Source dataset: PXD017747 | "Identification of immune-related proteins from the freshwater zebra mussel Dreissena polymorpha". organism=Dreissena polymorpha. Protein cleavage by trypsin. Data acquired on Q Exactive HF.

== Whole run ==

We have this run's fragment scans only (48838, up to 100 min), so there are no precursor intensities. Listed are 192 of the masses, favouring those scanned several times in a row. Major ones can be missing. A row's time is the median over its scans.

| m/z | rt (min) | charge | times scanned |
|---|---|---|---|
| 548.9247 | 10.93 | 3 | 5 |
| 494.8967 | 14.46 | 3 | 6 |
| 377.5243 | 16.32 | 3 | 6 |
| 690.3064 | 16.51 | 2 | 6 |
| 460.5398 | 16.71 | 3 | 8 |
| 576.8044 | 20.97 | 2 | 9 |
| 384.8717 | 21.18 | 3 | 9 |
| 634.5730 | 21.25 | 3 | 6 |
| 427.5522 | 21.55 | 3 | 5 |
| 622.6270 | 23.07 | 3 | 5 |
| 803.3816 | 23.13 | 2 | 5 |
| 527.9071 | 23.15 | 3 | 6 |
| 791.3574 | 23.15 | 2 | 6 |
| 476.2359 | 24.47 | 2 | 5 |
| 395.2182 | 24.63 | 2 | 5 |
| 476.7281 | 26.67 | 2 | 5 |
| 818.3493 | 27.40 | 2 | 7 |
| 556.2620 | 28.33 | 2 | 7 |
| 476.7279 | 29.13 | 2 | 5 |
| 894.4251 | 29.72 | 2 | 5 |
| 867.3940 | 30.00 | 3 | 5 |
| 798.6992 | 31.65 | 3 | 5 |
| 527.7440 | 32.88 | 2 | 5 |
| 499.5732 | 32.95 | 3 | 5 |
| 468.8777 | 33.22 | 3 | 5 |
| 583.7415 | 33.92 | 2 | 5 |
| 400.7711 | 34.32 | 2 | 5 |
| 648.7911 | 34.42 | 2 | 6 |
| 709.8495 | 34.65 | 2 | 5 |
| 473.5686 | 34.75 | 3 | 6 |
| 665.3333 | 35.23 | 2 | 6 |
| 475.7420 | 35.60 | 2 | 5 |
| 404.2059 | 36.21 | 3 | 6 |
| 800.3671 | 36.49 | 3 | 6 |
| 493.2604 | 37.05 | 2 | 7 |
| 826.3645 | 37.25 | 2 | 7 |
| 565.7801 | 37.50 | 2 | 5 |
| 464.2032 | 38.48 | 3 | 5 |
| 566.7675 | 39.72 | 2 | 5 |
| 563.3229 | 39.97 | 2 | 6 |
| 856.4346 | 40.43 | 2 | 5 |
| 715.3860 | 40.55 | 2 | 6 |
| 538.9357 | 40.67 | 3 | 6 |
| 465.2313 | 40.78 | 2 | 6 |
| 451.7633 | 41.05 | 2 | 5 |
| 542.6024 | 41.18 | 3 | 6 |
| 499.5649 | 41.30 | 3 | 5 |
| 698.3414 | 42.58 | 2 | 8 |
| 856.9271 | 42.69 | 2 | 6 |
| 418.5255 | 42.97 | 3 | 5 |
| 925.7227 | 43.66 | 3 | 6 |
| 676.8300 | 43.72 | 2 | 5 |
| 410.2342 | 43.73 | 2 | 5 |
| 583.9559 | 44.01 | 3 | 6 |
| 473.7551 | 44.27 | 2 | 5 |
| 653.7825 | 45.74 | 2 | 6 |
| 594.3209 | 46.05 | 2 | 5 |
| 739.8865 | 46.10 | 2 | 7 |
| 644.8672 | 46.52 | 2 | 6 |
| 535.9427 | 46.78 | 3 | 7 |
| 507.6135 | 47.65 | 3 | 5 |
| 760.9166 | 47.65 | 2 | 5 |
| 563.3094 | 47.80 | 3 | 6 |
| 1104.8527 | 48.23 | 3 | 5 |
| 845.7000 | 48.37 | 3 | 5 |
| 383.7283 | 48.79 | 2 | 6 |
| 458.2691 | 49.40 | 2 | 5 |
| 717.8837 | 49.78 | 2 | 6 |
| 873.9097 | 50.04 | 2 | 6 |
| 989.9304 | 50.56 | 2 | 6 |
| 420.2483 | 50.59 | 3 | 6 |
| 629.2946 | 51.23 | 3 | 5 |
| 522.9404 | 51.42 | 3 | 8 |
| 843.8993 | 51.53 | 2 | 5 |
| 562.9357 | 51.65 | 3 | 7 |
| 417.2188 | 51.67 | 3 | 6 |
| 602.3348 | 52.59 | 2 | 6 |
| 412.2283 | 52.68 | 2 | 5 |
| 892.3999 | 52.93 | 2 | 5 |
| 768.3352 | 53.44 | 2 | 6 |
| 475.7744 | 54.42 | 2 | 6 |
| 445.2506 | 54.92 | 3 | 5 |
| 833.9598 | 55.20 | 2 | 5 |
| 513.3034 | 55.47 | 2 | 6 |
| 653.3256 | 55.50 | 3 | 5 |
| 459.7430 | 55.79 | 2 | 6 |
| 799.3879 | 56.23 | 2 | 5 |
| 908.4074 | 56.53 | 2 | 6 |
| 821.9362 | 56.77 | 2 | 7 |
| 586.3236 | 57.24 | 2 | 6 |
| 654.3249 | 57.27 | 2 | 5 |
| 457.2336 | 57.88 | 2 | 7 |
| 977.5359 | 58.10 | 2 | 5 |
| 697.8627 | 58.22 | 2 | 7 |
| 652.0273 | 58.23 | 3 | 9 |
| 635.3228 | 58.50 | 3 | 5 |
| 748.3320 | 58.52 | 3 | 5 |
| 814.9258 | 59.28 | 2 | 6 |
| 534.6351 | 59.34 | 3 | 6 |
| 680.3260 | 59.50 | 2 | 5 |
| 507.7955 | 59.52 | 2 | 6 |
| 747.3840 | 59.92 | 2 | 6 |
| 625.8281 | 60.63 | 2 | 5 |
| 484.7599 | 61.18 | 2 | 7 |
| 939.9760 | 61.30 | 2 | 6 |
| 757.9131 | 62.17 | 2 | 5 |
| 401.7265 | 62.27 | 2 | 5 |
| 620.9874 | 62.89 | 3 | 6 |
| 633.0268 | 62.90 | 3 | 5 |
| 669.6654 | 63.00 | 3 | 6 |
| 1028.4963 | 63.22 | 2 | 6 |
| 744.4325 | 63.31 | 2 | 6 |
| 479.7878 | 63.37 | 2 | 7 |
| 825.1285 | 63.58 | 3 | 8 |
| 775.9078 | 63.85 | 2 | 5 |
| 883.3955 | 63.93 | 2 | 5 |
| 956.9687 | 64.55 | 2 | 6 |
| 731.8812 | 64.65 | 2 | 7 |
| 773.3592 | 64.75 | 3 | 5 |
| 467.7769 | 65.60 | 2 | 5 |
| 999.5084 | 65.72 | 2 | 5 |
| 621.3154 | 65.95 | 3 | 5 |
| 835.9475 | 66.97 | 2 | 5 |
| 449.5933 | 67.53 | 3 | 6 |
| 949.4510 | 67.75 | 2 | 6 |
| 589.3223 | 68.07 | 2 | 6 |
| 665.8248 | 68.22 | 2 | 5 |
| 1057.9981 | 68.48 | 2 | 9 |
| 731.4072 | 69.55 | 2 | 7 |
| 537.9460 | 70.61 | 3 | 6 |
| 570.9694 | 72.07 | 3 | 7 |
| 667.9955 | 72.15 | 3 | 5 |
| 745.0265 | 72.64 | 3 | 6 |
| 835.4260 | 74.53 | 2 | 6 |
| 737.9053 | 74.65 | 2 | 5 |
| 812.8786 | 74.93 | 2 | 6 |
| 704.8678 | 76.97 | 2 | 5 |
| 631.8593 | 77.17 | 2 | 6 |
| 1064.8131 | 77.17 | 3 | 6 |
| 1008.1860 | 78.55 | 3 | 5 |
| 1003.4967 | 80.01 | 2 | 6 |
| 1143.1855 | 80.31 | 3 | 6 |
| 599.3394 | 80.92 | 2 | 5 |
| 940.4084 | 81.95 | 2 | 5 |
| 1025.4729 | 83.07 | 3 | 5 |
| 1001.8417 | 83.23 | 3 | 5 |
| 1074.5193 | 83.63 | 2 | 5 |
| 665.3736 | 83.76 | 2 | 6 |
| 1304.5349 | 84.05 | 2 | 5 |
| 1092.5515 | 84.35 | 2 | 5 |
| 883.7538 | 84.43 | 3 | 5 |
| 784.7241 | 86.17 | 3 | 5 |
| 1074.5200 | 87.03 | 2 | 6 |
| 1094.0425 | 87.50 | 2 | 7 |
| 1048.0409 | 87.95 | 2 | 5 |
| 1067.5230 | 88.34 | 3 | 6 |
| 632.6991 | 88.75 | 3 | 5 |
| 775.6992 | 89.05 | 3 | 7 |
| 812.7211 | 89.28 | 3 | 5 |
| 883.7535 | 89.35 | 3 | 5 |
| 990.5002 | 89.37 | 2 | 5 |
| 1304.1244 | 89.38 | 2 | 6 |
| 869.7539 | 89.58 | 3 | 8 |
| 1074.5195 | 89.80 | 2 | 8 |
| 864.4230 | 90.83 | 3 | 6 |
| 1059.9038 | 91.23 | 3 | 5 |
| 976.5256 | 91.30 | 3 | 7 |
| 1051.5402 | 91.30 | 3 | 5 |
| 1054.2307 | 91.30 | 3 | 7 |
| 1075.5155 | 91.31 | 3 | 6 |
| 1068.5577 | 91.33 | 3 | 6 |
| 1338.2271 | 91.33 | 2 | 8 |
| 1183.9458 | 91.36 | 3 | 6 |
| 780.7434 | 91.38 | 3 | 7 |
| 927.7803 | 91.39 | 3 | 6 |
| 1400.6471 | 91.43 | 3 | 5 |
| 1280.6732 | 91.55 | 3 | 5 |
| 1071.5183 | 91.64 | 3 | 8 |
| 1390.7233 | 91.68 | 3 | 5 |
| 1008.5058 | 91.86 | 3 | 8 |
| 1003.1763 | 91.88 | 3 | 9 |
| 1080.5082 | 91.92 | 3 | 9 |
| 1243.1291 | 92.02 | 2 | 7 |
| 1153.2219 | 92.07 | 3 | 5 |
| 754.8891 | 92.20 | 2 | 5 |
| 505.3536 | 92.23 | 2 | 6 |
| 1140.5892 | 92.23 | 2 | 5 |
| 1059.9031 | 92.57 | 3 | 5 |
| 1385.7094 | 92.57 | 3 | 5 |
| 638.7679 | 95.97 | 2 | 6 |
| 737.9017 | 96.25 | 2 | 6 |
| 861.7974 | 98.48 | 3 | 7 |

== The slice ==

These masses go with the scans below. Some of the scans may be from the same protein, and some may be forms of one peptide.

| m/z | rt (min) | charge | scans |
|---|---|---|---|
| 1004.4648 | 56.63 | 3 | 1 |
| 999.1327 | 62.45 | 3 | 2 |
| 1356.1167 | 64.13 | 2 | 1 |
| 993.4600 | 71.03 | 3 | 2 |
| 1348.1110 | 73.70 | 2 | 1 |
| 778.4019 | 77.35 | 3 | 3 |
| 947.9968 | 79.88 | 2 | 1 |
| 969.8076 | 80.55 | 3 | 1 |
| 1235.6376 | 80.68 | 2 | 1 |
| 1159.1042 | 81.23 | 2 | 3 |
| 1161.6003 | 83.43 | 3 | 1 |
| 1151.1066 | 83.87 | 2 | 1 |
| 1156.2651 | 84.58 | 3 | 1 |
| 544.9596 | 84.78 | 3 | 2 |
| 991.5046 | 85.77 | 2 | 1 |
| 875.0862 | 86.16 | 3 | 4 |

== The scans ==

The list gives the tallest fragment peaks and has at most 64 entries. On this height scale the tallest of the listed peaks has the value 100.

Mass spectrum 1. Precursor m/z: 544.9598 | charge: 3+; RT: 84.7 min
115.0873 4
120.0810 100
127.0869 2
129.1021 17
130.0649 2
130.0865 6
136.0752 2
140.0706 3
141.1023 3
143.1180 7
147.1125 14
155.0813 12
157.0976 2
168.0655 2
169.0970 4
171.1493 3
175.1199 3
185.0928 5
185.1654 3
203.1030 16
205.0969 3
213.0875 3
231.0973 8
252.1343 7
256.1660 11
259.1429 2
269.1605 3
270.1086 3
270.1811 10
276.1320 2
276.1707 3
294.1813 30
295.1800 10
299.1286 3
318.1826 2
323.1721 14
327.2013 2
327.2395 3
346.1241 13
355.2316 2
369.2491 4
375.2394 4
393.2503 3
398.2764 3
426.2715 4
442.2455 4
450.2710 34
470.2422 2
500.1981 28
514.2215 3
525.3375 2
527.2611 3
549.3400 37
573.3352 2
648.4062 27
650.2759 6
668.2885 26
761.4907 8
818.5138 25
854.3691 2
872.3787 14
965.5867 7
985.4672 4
Likeliest peptide: TEDPGPAFGLVVGVFK, firm, 99%
Fragment annotation: y1 (147.1125); y2 (294.1813); y3 (393.2503); y4 (450.2710); y5 (549.3400); y6 (648.4062); y7 (761.4907); y8 (818.5138); y9 (965.5867); b2 (231.0973); b3 (346.1241); b5 (500.1981); b7 (668.2885); b9 (872.3787); b10 (985.4672); y1-H2O (129.1021); y1-NH3 (130.0865); y2-H2O (276.1707); y3-H2O (375.2394); b2-H2O (213.0875); b7-H2O (650.2759); b9-H2O (854.3691); a2 (203.1030); int PG-CO (127.0869); int PA-CO (141.1023); int PG (155.0813); int VG (157.0976); int PA (169.0970); int FG (205.0969); int PGP (252.1343); int VVG (256.1660); int DPG (270.1086); int GLV (270.1811); int AFG (276.1320); int FGL (318.1826); int PGPA (323.1721); int VVGV (355.2316); int GLVV (369.2491); int PGPAF (470.2422); int PGPAFG (527.2611); imm. F (120.0810)

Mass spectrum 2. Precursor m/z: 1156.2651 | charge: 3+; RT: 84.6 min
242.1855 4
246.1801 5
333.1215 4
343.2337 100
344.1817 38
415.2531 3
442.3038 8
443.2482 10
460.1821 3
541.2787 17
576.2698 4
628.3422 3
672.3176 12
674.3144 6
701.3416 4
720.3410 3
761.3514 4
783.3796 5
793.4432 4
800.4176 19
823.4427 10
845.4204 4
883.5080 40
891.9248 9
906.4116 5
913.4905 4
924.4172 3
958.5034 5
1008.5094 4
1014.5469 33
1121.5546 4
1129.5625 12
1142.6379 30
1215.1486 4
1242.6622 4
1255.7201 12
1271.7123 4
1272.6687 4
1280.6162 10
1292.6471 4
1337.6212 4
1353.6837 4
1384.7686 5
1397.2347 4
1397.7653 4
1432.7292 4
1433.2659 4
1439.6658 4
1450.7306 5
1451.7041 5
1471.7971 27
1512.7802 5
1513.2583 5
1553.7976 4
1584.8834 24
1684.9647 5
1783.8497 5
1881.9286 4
Likeliest peptide: TLEVC[+57.0215]ASYLKDGISNMVISEIKMPTGWVPVK with an M+1 precursor, tentative, 60%; else TLEVC[+57.0215]ASYLKDGISN[+0.9840]MVISEIKMPTGWVPVK, speculative, 25%
Fragment annotation (top candidate): y2 (246.1801); y3 (343.2337); y4 (442.3038); y8 (883.5080); y9 (1014.5469); y10 (1142.6379); y11 (1255.7201); y12 (1384.7686); y13 (1471.7971); y14 (1584.8834); y22 2+ (1215.1486); y23 2+ (1271.7123); b3 (344.1817); b4 (443.2482); b6 (674.3144); b7 (761.3514); b8 (924.4172); b11 (1280.6162); b12 (1337.6212); b13 (1450.7306); b16 2+ (891.9248); b17 (1881.9286); b8-H2O (906.4116); b13-H2O (1432.7292); a4 (415.2531); int LK (242.1855); int SNM (333.1215); int PTGWV (541.2787)

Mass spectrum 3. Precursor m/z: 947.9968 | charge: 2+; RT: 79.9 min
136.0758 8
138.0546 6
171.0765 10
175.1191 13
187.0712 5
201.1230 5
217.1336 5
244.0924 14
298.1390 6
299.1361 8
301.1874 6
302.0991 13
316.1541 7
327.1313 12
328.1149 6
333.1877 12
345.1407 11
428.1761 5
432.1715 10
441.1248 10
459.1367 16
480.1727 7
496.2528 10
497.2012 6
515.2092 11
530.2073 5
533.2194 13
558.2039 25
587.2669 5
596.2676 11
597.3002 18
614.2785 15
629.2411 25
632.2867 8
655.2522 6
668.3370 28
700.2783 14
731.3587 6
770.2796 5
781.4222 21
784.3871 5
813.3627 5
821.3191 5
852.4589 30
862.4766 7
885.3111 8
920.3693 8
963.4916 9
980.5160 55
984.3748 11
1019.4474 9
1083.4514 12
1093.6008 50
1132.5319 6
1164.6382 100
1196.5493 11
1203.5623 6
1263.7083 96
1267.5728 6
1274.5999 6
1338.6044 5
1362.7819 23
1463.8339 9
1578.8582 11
Likeliest peptide: STQDTVVALQALSMFGAR, good, 90%
Fragment annotation: y1 (175.1191); y6 (668.3370); y7 (781.4222); y8 (852.4589); y9 (980.5160); y10 (1093.6008); y11 (1164.6382); y12 (1263.7083); y13 (1362.7819); y14 (1463.8339); y15 (1578.8582); b4 (432.1715); b5 (533.2194); b7 (731.3587); y9-NH3 (963.4916); b2-H2O (171.0765); b3-H2O (299.1361); b5-H2O (515.2092); b6-H2O (614.2785); b8-H2O (784.3871); int DTV (316.1541)

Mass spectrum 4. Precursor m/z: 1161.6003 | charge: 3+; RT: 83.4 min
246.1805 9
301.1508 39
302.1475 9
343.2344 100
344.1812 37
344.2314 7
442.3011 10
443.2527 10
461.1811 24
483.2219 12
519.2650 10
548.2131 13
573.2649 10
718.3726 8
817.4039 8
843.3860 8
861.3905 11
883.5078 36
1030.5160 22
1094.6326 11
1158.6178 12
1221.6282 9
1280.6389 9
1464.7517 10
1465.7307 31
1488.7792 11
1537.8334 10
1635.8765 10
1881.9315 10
Likeliest peptide: TLEVC[+57.0215]ASYLKDGISNMVISEIKM[+15.9949]PTGWVPVK with an M+1 precursor, fair, 65%; else TLEVC[+57.0215]ASYLKDGISNM[+15.9949]VISEIKMPTGWVPVK with an M+1 precursor, speculative, 20%
Fragment annotation (top candidate): y2 (246.1805); y3 (343.2344); y4 (442.3011); y8 (883.5078); y10 (1158.6178); b3 (344.1812); b4 (443.2527); b11 (1280.6389); b17 (1881.9315); y10-CH4SO (1094.6326); b15-H2O 2+ (817.4039); int KDG (301.1508)

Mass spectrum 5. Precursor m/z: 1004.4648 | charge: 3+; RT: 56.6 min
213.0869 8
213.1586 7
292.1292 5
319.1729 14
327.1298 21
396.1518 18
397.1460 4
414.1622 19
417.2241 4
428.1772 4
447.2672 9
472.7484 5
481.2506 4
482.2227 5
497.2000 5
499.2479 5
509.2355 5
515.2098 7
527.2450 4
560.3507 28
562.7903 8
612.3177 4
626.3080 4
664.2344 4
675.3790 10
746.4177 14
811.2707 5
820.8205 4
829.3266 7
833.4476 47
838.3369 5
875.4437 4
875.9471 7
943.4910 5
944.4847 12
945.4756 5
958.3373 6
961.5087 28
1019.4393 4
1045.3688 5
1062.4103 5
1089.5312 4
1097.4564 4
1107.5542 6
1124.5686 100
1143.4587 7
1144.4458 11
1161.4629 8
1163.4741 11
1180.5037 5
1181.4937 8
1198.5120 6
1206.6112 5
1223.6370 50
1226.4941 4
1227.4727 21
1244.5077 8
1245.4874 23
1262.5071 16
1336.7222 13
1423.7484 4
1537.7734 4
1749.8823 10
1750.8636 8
Likeliest peptide: QDGGGEHM[+15.9949]FSVTPDNSLVYQSADLKGSR, firm, 99%
Fragment annotation: y3 (319.1729); y4 (447.2672); y5 (560.3507); y6 (675.3790); y7 (746.4177); y8 (833.4476); y8 2+ (417.2241); y9 (961.5087); y9 2+ (481.2506); y10 (1124.5686); y10 2+ (562.7903); y11 (1223.6370); y11 2+ (612.3177); y12 (1336.7222); y13 (1423.7484); y14 (1537.7734); y16 (1749.8823); y16 2+ (875.4437); b10 (1062.4103); b11 (1161.4629); b12 (1262.5071); b16 2+ (838.3369); y9-H2O (943.4910); y9-NH3 (944.4847); y9-NH3 2+ (472.7484); y10-NH3 (1107.5542); y11-NH3 (1206.6112); b5-H2O (397.1460); b7-NH3 (664.2344); b8-NH3 (811.2707); b9-NH3 (958.3373); b10-NH3 (1045.3688); b11-H2O (1143.4587); b11-NH3 (1144.4458); b12-CH4SO (1198.5120); b12-H2O (1244.5077); b12-NH3 (1245.4874); b16-H2O 2+ (829.3266); int PD (213.0869); int LV (213.1586); int YQ (292.1292); int PDN (327.1298); int PDNS (414.1622); int TPDN (428.1772); int PDNSL (527.2450); y16 2+ isotope (875.9471)

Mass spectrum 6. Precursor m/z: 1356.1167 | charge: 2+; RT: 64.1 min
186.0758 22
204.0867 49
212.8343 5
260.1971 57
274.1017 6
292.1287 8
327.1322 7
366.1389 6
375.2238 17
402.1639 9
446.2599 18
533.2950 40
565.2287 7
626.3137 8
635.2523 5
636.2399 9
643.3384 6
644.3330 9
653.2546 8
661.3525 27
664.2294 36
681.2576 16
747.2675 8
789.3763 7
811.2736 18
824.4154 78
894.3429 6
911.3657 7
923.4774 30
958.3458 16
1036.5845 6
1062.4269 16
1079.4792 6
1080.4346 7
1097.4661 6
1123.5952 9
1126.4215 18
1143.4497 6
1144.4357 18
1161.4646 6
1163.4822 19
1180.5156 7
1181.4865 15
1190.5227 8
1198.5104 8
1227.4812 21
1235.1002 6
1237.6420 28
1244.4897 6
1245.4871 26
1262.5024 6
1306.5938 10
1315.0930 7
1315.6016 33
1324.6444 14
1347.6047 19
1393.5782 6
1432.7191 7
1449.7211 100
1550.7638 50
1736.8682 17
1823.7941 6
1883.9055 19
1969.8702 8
Against scan 5, the neutral mass is about 300.15 Da lighter. The peaks in common include scan 5's b11 and b12. Moved by the same mass: that scan's y5 to 260.1971 (y2 here), y6 to 375.2238 (y3 here), y7 to 446.2599 (y4 here), y8 to 533.2950 (y5 here), y9 to 661.3525 (y6 here).
Likeliest peptide: QDGGGEHM[+15.9949]FSVTPDNSLVYQSADLK, firm, 99%
Fragment annotation: y2 (260.1971); y3 (375.2238); y4 (446.2599); y5 (533.2950); y6 (661.3525); y7 (824.4154); y8 (923.4774); y10 (1123.5952); y11 (1237.6420); y13 (1449.7211); y14 (1550.7638); y16 (1736.8682); b7 (681.2576); b11 (1161.4646); b12 (1262.5024); y6-H2O (643.3384); y6-NH3 (644.3330); b7-NH3 (664.2294); b8-NH3 (811.2736); b9-CH4SO (911.3657); b9-NH3 (958.3458); b11-CH4SO (1097.4661); b11-H2O (1143.4497); b11-NH3 (1144.4357); b12-CH4SO (1198.5104); b12-H2O (1244.4897); b12-NH3 (1245.4871); precursor-NH3 2+ (1347.6047); int SAD (274.1017); int YQ (292.1287); int PDN (327.1322); int QSAD (402.1639); int PDNSLV (626.3137)

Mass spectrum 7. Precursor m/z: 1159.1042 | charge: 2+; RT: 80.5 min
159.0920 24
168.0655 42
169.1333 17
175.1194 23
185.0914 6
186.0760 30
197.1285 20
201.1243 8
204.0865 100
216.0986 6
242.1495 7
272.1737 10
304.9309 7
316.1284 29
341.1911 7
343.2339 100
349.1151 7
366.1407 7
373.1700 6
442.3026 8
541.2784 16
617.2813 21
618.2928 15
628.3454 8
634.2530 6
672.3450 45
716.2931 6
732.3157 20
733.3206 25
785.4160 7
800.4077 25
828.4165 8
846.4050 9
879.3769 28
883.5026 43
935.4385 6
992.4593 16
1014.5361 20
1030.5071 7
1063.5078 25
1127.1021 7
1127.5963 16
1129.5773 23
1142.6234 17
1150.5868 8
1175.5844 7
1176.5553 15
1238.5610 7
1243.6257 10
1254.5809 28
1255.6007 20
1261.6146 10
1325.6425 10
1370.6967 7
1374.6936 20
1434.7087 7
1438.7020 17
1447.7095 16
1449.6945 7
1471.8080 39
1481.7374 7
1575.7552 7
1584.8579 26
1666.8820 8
Likeliest peptide: DGISNM[+15.9949]VISEIKMPTGWVPVK, good, 90%
Fragment annotation: y3 (343.2339); y4 (442.3026); y8 (883.5026); y9 (1014.5361); y10 (1142.6234); y13 (1471.8080); y14 (1584.8579); b4 (373.1700); b6 (634.2530); b7 (733.3206); b8 (846.4050); b11 (1175.5844); b13 (1434.7087); b7-NH3 (716.2931); b13-CH4SO (1370.6967); precursor-CH4SO 2+ (1127.1021); precursor-NH3 2+ (1150.5868); int SNM[+15.9949] (349.1151); int PTGWV (541.2784); imm. W (159.0920); precursor-CH4SO 2+ isotope (1127.5963)

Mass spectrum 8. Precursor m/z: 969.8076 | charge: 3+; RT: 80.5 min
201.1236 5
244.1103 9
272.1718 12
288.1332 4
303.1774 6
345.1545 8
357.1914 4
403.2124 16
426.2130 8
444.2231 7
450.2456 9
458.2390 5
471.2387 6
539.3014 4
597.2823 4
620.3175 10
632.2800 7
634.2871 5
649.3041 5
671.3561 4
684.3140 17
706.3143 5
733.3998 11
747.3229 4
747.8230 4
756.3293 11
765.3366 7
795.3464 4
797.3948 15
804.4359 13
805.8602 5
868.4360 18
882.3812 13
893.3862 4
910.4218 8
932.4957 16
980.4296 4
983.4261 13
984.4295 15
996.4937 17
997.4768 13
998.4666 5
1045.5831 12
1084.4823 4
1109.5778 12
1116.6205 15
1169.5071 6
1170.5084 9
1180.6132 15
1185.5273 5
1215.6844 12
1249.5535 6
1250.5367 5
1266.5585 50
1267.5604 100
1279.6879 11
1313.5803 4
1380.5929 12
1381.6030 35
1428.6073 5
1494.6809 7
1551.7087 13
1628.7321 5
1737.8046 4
Likeliest peptide: QRNSYGGFSSTQDTVVALQALSM[+15.9949]FGAR, firm, 99%
Fragment annotation: y3 (303.1774); y4 (450.2456); y5 (597.2823); y6 (684.3140); y7 (797.3948); y8 (868.4360); y9 (996.4937); y10 (1109.5778); y11 (1180.6132); y12 (1279.6879); b5 (649.3041); b8 (910.4218); b10 (1084.4823); b11 (1185.5273); b12 (1313.5803); b13 (1428.6073); b14 2+ (765.3366); b15 (1628.7321); y6-CH4SO (620.3175); y7-CH4SO (733.3998); y8-CH4SO (804.4359); y9-CH4SO (932.4957); y10-CH4SO (1045.5831); y11-CH4SO (1116.6205); y12-CH4SO (1215.6844); b5-NH3 (632.2800); b6-NH3 2+ (345.1545); b8-NH3 (893.3862); b9-NH3 (980.4296); b14-H2O 2+ (756.3293); b15-H2O 2+ (805.8602)
Likely also present: VTWGLNPWTSYNDMPR (2+), giving b2 (201.1236); y2 (272.1718); y3 (403.2124); b4 (444.2231); b6 (671.3561); y6 (795.3464); y7 (882.3812); y8 (983.4261); y9 (1169.5071); y10 (1266.5585); y11 (1380.5929)

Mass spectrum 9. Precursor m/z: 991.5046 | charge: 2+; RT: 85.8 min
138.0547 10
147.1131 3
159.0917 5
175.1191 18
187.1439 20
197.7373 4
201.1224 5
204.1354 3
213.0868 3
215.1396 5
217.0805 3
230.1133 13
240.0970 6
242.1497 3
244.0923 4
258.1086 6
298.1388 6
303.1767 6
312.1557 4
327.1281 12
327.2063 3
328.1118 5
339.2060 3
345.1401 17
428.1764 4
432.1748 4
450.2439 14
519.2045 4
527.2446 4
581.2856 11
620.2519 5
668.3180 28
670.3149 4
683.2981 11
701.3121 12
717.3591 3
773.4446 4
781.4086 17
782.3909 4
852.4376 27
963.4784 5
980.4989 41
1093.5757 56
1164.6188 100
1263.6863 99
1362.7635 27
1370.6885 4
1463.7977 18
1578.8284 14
Against scan 3, this peptide measures about 87.02 Da heavier. The peaks in common include that scan's y1, y7, y9, y11, y12, y13 and y15.
Likeliest peptide: SSTQDTVVALQALSMFGAR, firm, 99%
Fragment annotation: y1 (175.1191); y3 (303.1767); y4 (450.2439); y5 (581.2856); y6 (668.3180); y7 (781.4086); y8 (852.4376); y9 (980.4989); y10 (1093.5757); y11 (1164.6188); y12 (1263.6863); y13 (1362.7635); y14 (1463.7977); y15 (1578.8284); b5 (519.2045); b6 (620.2519); y9-NH3 (963.4784); b3-H2O (258.1086); b7-H2O (701.3121); int TV (201.1224); int DT (217.0805); int TQ (230.1133); int LQ (242.1497); int QD (244.0923); int TQD-H2O (327.1281); int TQD (345.1401); int STQD (432.1748)

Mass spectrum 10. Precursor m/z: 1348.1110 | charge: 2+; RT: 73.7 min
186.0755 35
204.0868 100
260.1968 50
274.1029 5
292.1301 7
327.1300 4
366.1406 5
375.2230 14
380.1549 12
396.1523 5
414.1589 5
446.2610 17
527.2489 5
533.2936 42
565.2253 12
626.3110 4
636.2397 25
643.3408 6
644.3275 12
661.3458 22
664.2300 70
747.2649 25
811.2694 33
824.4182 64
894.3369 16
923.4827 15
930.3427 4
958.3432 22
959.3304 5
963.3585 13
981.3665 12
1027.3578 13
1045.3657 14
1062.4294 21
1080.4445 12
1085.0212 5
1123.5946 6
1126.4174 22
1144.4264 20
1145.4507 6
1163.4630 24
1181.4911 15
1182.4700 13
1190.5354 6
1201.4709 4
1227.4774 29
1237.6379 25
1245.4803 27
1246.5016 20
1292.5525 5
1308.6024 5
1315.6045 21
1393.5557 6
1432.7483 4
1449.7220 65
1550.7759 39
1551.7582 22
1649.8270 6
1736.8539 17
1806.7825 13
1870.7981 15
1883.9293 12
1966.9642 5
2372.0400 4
Against scan 6, this peptide measures about 16.01 Da lighter. Shared peaks include that scan's y6, y7, y8, y10, y11, y13, y14 and y16. Shifted by that mass: that scan's b11 to 1145.4507, b12 to 1246.5016.
Likeliest peptide: QDGGGEHMFSVTPDNSLVYQSADLK, good, 90%
Fragment annotation: y2 (260.1968); y3 (375.2230); y4 (446.2610); y5 (533.2936); y6 (661.3458); y7 (824.4182); y8 (923.4827); y10 (1123.5946); y11 (1237.6379); y13 (1449.7220); y14 (1550.7759); y15 (1649.8270); y16 (1736.8539); y17 (1883.9293); b11 (1145.4507); b12 (1246.5016); y6-H2O (643.3408); y6-NH3 (644.3275); b7-NH3 (664.2300); int SAD (274.1029); int YQ (292.1301); int PDN (327.1300); int PDNS (414.1589); int PDNSLV (626.3110)

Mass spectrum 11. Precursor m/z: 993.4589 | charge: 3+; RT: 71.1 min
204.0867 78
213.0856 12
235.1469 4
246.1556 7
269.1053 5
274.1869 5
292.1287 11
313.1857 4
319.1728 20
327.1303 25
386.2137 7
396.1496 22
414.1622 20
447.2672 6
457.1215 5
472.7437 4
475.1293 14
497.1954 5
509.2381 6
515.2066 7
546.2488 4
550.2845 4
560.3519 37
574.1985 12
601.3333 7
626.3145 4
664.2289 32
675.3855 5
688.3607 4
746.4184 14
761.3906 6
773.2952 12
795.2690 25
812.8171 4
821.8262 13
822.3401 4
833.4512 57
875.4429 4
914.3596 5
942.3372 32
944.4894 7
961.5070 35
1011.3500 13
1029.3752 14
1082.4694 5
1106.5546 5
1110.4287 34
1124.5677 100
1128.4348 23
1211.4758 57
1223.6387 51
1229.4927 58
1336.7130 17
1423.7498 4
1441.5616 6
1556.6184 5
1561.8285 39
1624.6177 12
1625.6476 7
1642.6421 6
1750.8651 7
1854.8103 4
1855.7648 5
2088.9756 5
Compared with scan 5, the neutral mass is about 33.02 Da lighter. The peaks in common include that scan's y7, y8, y9, y10, y11, y12, y13 and y16 2+. Shifted by that mass, divided by the ion's charge: scan 5's b10 to 1029.3752, b11 to 1128.4348, b12 to 1229.4927, b16 2+ to 821.8262.
Likeliest peptide: [-17.0265]-QDGGGEHMFSVTPDNSLVYQSADLKGSR, firm, 99%
Fragment annotation: y3 (319.1728); y4 (447.2672); y5 (560.3519); y6 (675.3855); y7 (746.4184); y8 (833.4512); y9 (961.5070); y10 (1124.5677); y11 (1223.6387); y12 (1336.7130); y13 (1423.7498); y16 2+ (875.4429); b7 (664.2289); b8 (795.2690); b9 (942.3372); b10 (1029.3752); b11 (1128.4348); b12 (1229.4927); b14 (1441.5616); b16 (1642.6421); b16 2+ (821.8262); b18 (1854.8103); y9-NH3 (944.4894); y9-NH3 2+ (472.7437); y10-H2O (1106.5546); b10-H2O (1011.3500); b11-H2O (1110.4287); b12-H2O (1211.4758); b16-H2O (1624.6177); b16-H2O 2+ (812.8171); int PD (213.0856); int HM (269.1053); int YQ (292.1287); int PDN (327.1303); int PDNS (414.1622); int PDNSLV (626.3145)

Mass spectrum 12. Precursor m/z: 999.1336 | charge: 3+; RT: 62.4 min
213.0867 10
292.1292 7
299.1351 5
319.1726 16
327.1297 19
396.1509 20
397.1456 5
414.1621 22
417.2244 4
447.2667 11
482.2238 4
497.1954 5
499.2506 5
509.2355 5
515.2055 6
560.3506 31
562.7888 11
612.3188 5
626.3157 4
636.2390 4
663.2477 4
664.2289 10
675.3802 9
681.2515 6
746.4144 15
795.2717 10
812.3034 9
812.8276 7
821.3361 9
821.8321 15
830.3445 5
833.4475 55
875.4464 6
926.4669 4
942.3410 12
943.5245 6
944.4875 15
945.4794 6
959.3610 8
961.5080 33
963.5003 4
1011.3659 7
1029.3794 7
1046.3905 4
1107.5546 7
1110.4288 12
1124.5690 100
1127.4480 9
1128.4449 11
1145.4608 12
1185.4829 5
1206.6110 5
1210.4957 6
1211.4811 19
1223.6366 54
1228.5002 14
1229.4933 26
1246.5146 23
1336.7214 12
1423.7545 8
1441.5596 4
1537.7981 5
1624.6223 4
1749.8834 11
Against scan 5, this peptide measures about 15.99 Da lighter. Recurring here: that scan's y10 2+, y11, y11 2+, y12, y13, y14, y16 and y16 2+. Shifted by that mass, divided by the ion's charge: that scan's b11 to 1145.4608, b12 to 1246.5146, b16 2+ to 830.3445.
Likeliest peptide: QDGGGEHMFSVTPDNSLVYQSADLKGSR, firm, 99%
Fragment annotation: y3 (319.1726); y4 (447.2667); y5 (560.3506); y6 (675.3802); y7 (746.4144); y8 (833.4475); y8 2+ (417.2244); y9 (961.5080); y10 (1124.5690); y10 2+ (562.7888); y11 (1223.6366); y11 2+ (612.3188); y12 (1336.7214); y13 (1423.7545); y14 (1537.7981); y16 (1749.8834); y16 2+ (875.4464); b7 (681.2515); b8 (812.3034); b9 (959.3610); b10 (1046.3905); b11 (1145.4608); b12 (1246.5146); b16 2+ (830.3445); y9-NH3 (944.4875); y10-NH3 (1107.5546); y11-NH3 (1206.6110); b5-H2O (397.1456); b7-H2O (663.2477); b7-NH3 (664.2289); b8-NH3 (795.2717); b9-NH3 (942.3410); b10-NH3 (1029.3794); b11-H2O (1127.4480); b11-NH3 (1128.4449); b12-H2O (1228.5002); b12-NH3 (1229.4933); b14-NH3 (1441.5596); b16-H2O 2+ (821.3361); b16-NH3 2+ (821.8321); int PD (213.0867); int YQ (292.1292); int PDN (327.1297); int PDNS (414.1621); int PDNSLV (626.3157)

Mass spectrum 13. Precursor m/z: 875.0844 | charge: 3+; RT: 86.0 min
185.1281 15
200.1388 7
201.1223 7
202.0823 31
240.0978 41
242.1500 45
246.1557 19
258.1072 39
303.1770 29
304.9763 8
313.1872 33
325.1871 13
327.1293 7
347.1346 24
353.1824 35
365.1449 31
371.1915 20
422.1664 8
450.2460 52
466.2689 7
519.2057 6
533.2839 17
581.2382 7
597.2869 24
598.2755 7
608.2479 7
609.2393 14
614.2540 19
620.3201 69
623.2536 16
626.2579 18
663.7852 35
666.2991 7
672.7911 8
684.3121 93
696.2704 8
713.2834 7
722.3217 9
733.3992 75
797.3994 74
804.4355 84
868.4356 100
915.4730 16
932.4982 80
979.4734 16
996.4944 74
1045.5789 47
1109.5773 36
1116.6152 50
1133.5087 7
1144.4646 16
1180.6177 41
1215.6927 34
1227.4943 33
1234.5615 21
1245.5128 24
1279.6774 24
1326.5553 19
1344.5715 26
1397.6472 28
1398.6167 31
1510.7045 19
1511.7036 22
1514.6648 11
Relative to scan 8, this peptide measures about 284.17 Da lighter. Shared peaks include scan 8's y5, y6, y7, y8, y9, y10, y11 and y12. Shifted by that mass: scan 8's b8 to 626.2579 (b6 here), b15 to 1344.5715 (b13 here).
Likeliest peptide: NSYGGFSSTQDTVVALQALSM[+15.9949]FGAR, firm, 99%
Fragment annotation: y2 (246.1557); y3 (303.1770); y4 (450.2460); y5 (597.2869); y6 (684.3121); y7 (797.3994); y8 (868.4356); y9 (996.4944); y10 (1109.5773); y11 (1180.6177); y12 (1279.6774); b2 (202.0823); b3 (365.1449); b4 (422.1664); b6 (626.2579); b7 (713.2834); b11 (1144.4646); b12 (1245.5128); b13 (1344.5715); b15 (1514.6648); y5-CH4SO (533.2839); y6-H2O (666.2991); y7-CH4SO (733.3992); y8-CH4SO (804.4355); y9-CH4SO (932.4982); y9-NH3 (979.4734); y10-CH4SO (1045.5789); y11-CH4SO (1116.6152); y12-CH4SO (1215.6927); b3-H2O (347.1346); b6-H2O (608.2479); b6-NH3 (609.2393); b7-NH3 (696.2704); b12-H2O (1227.4943); b13-H2O (1326.5553); int AL (185.1281); int TV (201.1223); int LQ (242.1500); int ALQ (313.1872)
Likely also present: EQLIQVVTSIIYTC[+57.0215]SAGHAAANFK (3+), giving b2 (258.1072); b3 (371.1915); y11 (1133.5087); y12 (1234.5615); y14 (1510.7045)

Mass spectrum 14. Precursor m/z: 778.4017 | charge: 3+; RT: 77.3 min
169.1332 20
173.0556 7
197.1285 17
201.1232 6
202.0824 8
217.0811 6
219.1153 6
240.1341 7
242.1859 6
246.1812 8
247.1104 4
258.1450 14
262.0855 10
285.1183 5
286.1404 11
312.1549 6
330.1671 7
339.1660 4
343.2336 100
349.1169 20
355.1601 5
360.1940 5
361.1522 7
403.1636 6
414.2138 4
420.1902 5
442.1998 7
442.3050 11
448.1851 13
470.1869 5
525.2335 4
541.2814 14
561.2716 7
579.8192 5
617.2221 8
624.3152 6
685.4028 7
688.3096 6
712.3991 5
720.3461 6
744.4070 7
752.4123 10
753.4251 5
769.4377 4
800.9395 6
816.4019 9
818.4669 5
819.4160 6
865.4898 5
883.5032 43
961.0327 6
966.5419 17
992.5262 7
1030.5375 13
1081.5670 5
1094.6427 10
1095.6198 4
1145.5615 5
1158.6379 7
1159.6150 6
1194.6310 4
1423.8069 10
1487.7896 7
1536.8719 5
Against scan 7, this peptide measures about 15.99 Da heavier. Shared peaks include that scan's y3, y4 and y8. Moved by the same mass: scan 7's y9 to 1030.5375, y10 to 1158.6379, y13 to 1487.7896.
Likeliest peptide: DGISNM[+15.9949]VISEIKM[+15.9949]PTGWVPVK, firm, 99%
Fragment annotation: y2 (246.1812); y3 (343.2336); y4 (442.3050); y6 (685.4028); y8 (883.5032); y9 (1030.5375); y10 (1158.6379); y10 2+ (579.8192); y13 (1487.7896); y13 2+ (744.4070); y14 2+ (800.9395); b2 (173.0556); b3 (286.1404); y8-H2O (865.4898); y9-CH4SO (966.5419); y10-CH4SO (1094.6427); y13-CH4SO 2+ (712.3991); y14-CH4SO (1536.8719); b4-H2O (355.1601); b5-NH3 (470.1869); b6-NH3 (617.2221); a3 (258.1450); int VP-CO (169.1332); int VP (197.1285); int IS (201.1232); int SN (202.0824); int SE (217.0811); int M[+15.9949]V-CO (219.1153); int IK (242.1859); int M[+15.9949]V (247.1104); int NM[+15.9949] (262.0855); int ISE-H2O (312.1549); int ISE (330.1671); int SNM[+15.9949] (349.1169); int M[+15.9949]VI (360.1940); int NM[+15.9949]V (361.1522); int M[+15.9949]PTG (403.1636); int SNM[+15.9949]V (448.1851)

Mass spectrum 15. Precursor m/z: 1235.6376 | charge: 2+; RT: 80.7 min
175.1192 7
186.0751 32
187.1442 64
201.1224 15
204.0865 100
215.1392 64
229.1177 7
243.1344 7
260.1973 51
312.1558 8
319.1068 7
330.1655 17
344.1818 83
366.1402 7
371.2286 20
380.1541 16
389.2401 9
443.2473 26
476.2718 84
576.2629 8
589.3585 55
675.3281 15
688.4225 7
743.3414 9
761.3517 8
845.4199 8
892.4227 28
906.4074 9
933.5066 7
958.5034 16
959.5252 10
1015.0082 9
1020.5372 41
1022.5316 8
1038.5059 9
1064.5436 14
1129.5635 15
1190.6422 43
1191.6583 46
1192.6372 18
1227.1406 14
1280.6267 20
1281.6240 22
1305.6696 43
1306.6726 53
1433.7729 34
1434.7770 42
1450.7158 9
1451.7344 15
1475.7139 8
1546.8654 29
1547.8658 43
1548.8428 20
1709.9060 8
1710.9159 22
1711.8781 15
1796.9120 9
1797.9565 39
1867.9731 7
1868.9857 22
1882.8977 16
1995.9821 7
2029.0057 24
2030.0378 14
Likeliest peptide: TLEVC[+57.0215]ASYLKDGISNMVISEIK, firm, 99%
Fragment annotation: y2 (260.1973); y3 (389.2401); y4 (476.2718); y5 (589.3585); y6 (688.4225); y8 (933.5066); y9 (1020.5372); y11 (1190.6422); y12 (1305.6696); y13 (1433.7729); y14 (1546.8654); y15 (1709.9060); y17 (1867.9731); b2 (215.1392); b3 (344.1818); b4 (443.2473); b7 (761.3517); b11 (1280.6267); b13 (1450.7158); y3-H2O (371.2286); b7-H2O (743.3414); b8-H2O (906.4074); a2 (187.1442); int IS (201.1224); int EV (229.1177); int LE (243.1344); int ISE-H2O (312.1558); int C[+57.0215]AS (319.1068); int ISE (330.1655); b11 isotope (1281.6240); y12 isotope (1306.6726); y13 isotope (1434.7770); y14 isotope (1547.8658)

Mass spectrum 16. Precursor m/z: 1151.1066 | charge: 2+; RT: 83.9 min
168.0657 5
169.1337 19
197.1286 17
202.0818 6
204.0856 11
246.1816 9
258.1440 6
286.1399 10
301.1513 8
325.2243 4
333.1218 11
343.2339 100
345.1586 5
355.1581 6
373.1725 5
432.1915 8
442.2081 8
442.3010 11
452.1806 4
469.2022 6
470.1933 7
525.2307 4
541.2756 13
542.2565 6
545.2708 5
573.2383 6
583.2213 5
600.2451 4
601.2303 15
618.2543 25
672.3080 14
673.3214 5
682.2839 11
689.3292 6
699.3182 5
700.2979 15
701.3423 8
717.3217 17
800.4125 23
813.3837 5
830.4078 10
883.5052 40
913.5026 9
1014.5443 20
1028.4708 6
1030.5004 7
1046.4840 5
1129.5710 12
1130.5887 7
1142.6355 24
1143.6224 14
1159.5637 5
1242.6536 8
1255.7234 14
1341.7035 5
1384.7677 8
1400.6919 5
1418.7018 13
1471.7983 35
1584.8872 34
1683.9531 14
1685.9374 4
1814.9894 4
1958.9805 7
Against scan 7, the neutral mass is about 16.00 Da lighter. Recurring here: that scan's b4, y3, y4, y8, y9, y10, y13 and y14. Moved by the same mass: scan 7's b6 to 618.2543, b7 to 717.3217, b8 to 830.4078, b11 to 1159.5637, b13 to 1418.7018.
Likeliest peptide: DGISNMVISEIKMPTGWVPVK, firm, 99%
Fragment annotation: y2 (246.1816); y3 (343.2339); y4 (442.3010); y8 (883.5052); y9 (1014.5443); y10 (1142.6355); y11 (1255.7234); y12 (1384.7677); y13 (1471.7983); y14 (1584.8872); y15 (1683.9531); y16 (1814.9894); b3 (286.1399); b4 (373.1725); b6 (618.2543); b7 (717.3217); b8 (830.4078); b10 (1046.4840); b11 (1159.5637); b13 (1418.7018); b18 (1958.9805); y3-H2O (325.2243); b4-H2O (355.1581); b5-H2O (469.2022); b5-NH3 (470.1933); b6-H2O (600.2451); b6-NH3 (601.2303); b7-H2O (699.3182); b7-NH3 (700.2979); b8-NH3 (813.3837); b10-H2O (1028.4708); b13-H2O (1400.6919); b13-NH3 2+ (701.3423); a3 (258.1440); a7 (689.3292); int VP-CO (169.1337); int VP (197.1286); int SN (202.0818); int SNM (333.1218); int NMV (345.1586); int SNMV (432.1915); int PTGW (442.2081); int PTGWV (541.2756)

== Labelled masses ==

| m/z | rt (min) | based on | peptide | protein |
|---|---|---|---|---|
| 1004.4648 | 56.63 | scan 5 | QDGGGEHM[+15.9949]FSVTPDNSLVYQSADLKGSR | Alpha-2-macroglobulin (A0A9D4K7I7) |
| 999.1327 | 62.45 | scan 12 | QDGGGEHMFSVTPDNSLVYQSADLKGSR | Alpha-2-macroglobulin (A0A9D4K7I7) |
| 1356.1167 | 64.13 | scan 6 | QDGGGEHM[+15.9949]FSVTPDNSLVYQSADLK | Alpha-2-macroglobulin (A0A9D4K7I7) |
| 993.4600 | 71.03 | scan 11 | [-17.0265]-QDGGGEHMFSVTPDNSLVYQSADLKGSR | Alpha-2-macroglobulin (A0A9D4K7I7) |
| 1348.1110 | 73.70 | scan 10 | QDGGGEHMFSVTPDNSLVYQSADLK | Alpha-2-macroglobulin (A0A9D4K7I7) |
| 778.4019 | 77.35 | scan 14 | DGISNM[+15.9949]VISEIKM[+15.9949]PTGWVPVK | Alpha-2-macroglobulin (A0A9D4K7I7) |
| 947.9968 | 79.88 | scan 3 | STQDTVVALQALSMFGAR | Alpha-2-macroglobulin (A0A9D4K7I7) |
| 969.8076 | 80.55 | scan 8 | QRNSYGGFSSTQDTVVALQALSM[+15.9949]FGAR | Alpha-2-macroglobulin (A0A9D4K7I7) |
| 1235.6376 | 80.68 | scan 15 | TLEVC[+57.0215]ASYLKDGISNMVISEIK | Alpha-2-macroglobulin (A0A9D4K7I7) |
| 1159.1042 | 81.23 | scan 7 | DGISNM[+15.9949]VISEIKMPTGWVPVK | Alpha-2-macroglobulin (A0A9D4K7I7) |
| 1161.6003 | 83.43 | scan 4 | TLEVC[+57.0215]ASYLKDGISNMVISEIKM[+15.9949]PTGWVPVK with an M+1 precursor (site uncertain) | Alpha-2-macroglobulin (A0A9D4K7I7) |
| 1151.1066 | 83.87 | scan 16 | DGISNMVISEIKMPTGWVPVK | Alpha-2-macroglobulin (A0A9D4K7I7) |
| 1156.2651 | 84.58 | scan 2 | TLEVC[+57.0215]ASYLKDGISNMVISEIKMPTGWVPVK with an M+1 precursor (uncertain) | Alpha-2-macroglobulin (A0A9D4K7I7) |
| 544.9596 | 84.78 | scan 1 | TEDPGPAFGLVVGVFK | Alpha-2-macroglobulin (A0A9D4K7I7) |
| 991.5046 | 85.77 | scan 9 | SSTQDTVVALQALSMFGAR | Alpha-2-macroglobulin (A0A9D4K7I7) |
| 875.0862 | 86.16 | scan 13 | NSYGGFSSTQDTVVALQALSM[+15.9949]FGAR | Alpha-2-macroglobulin (A0A9D4K7I7) |

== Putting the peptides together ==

- Scans 1, 2, 3, 4, 5, 6, 7, 8, 9, 10, 11, 12, 13, 14, 15 and 16: 10 peptides of Alpha-2-macroglobulin (DPMN_107739, A0A9D4K7I7). These scans cover residues 1380-1406, 1420-1447, 1472-1487 and 1499-1529 of its 1786 residues.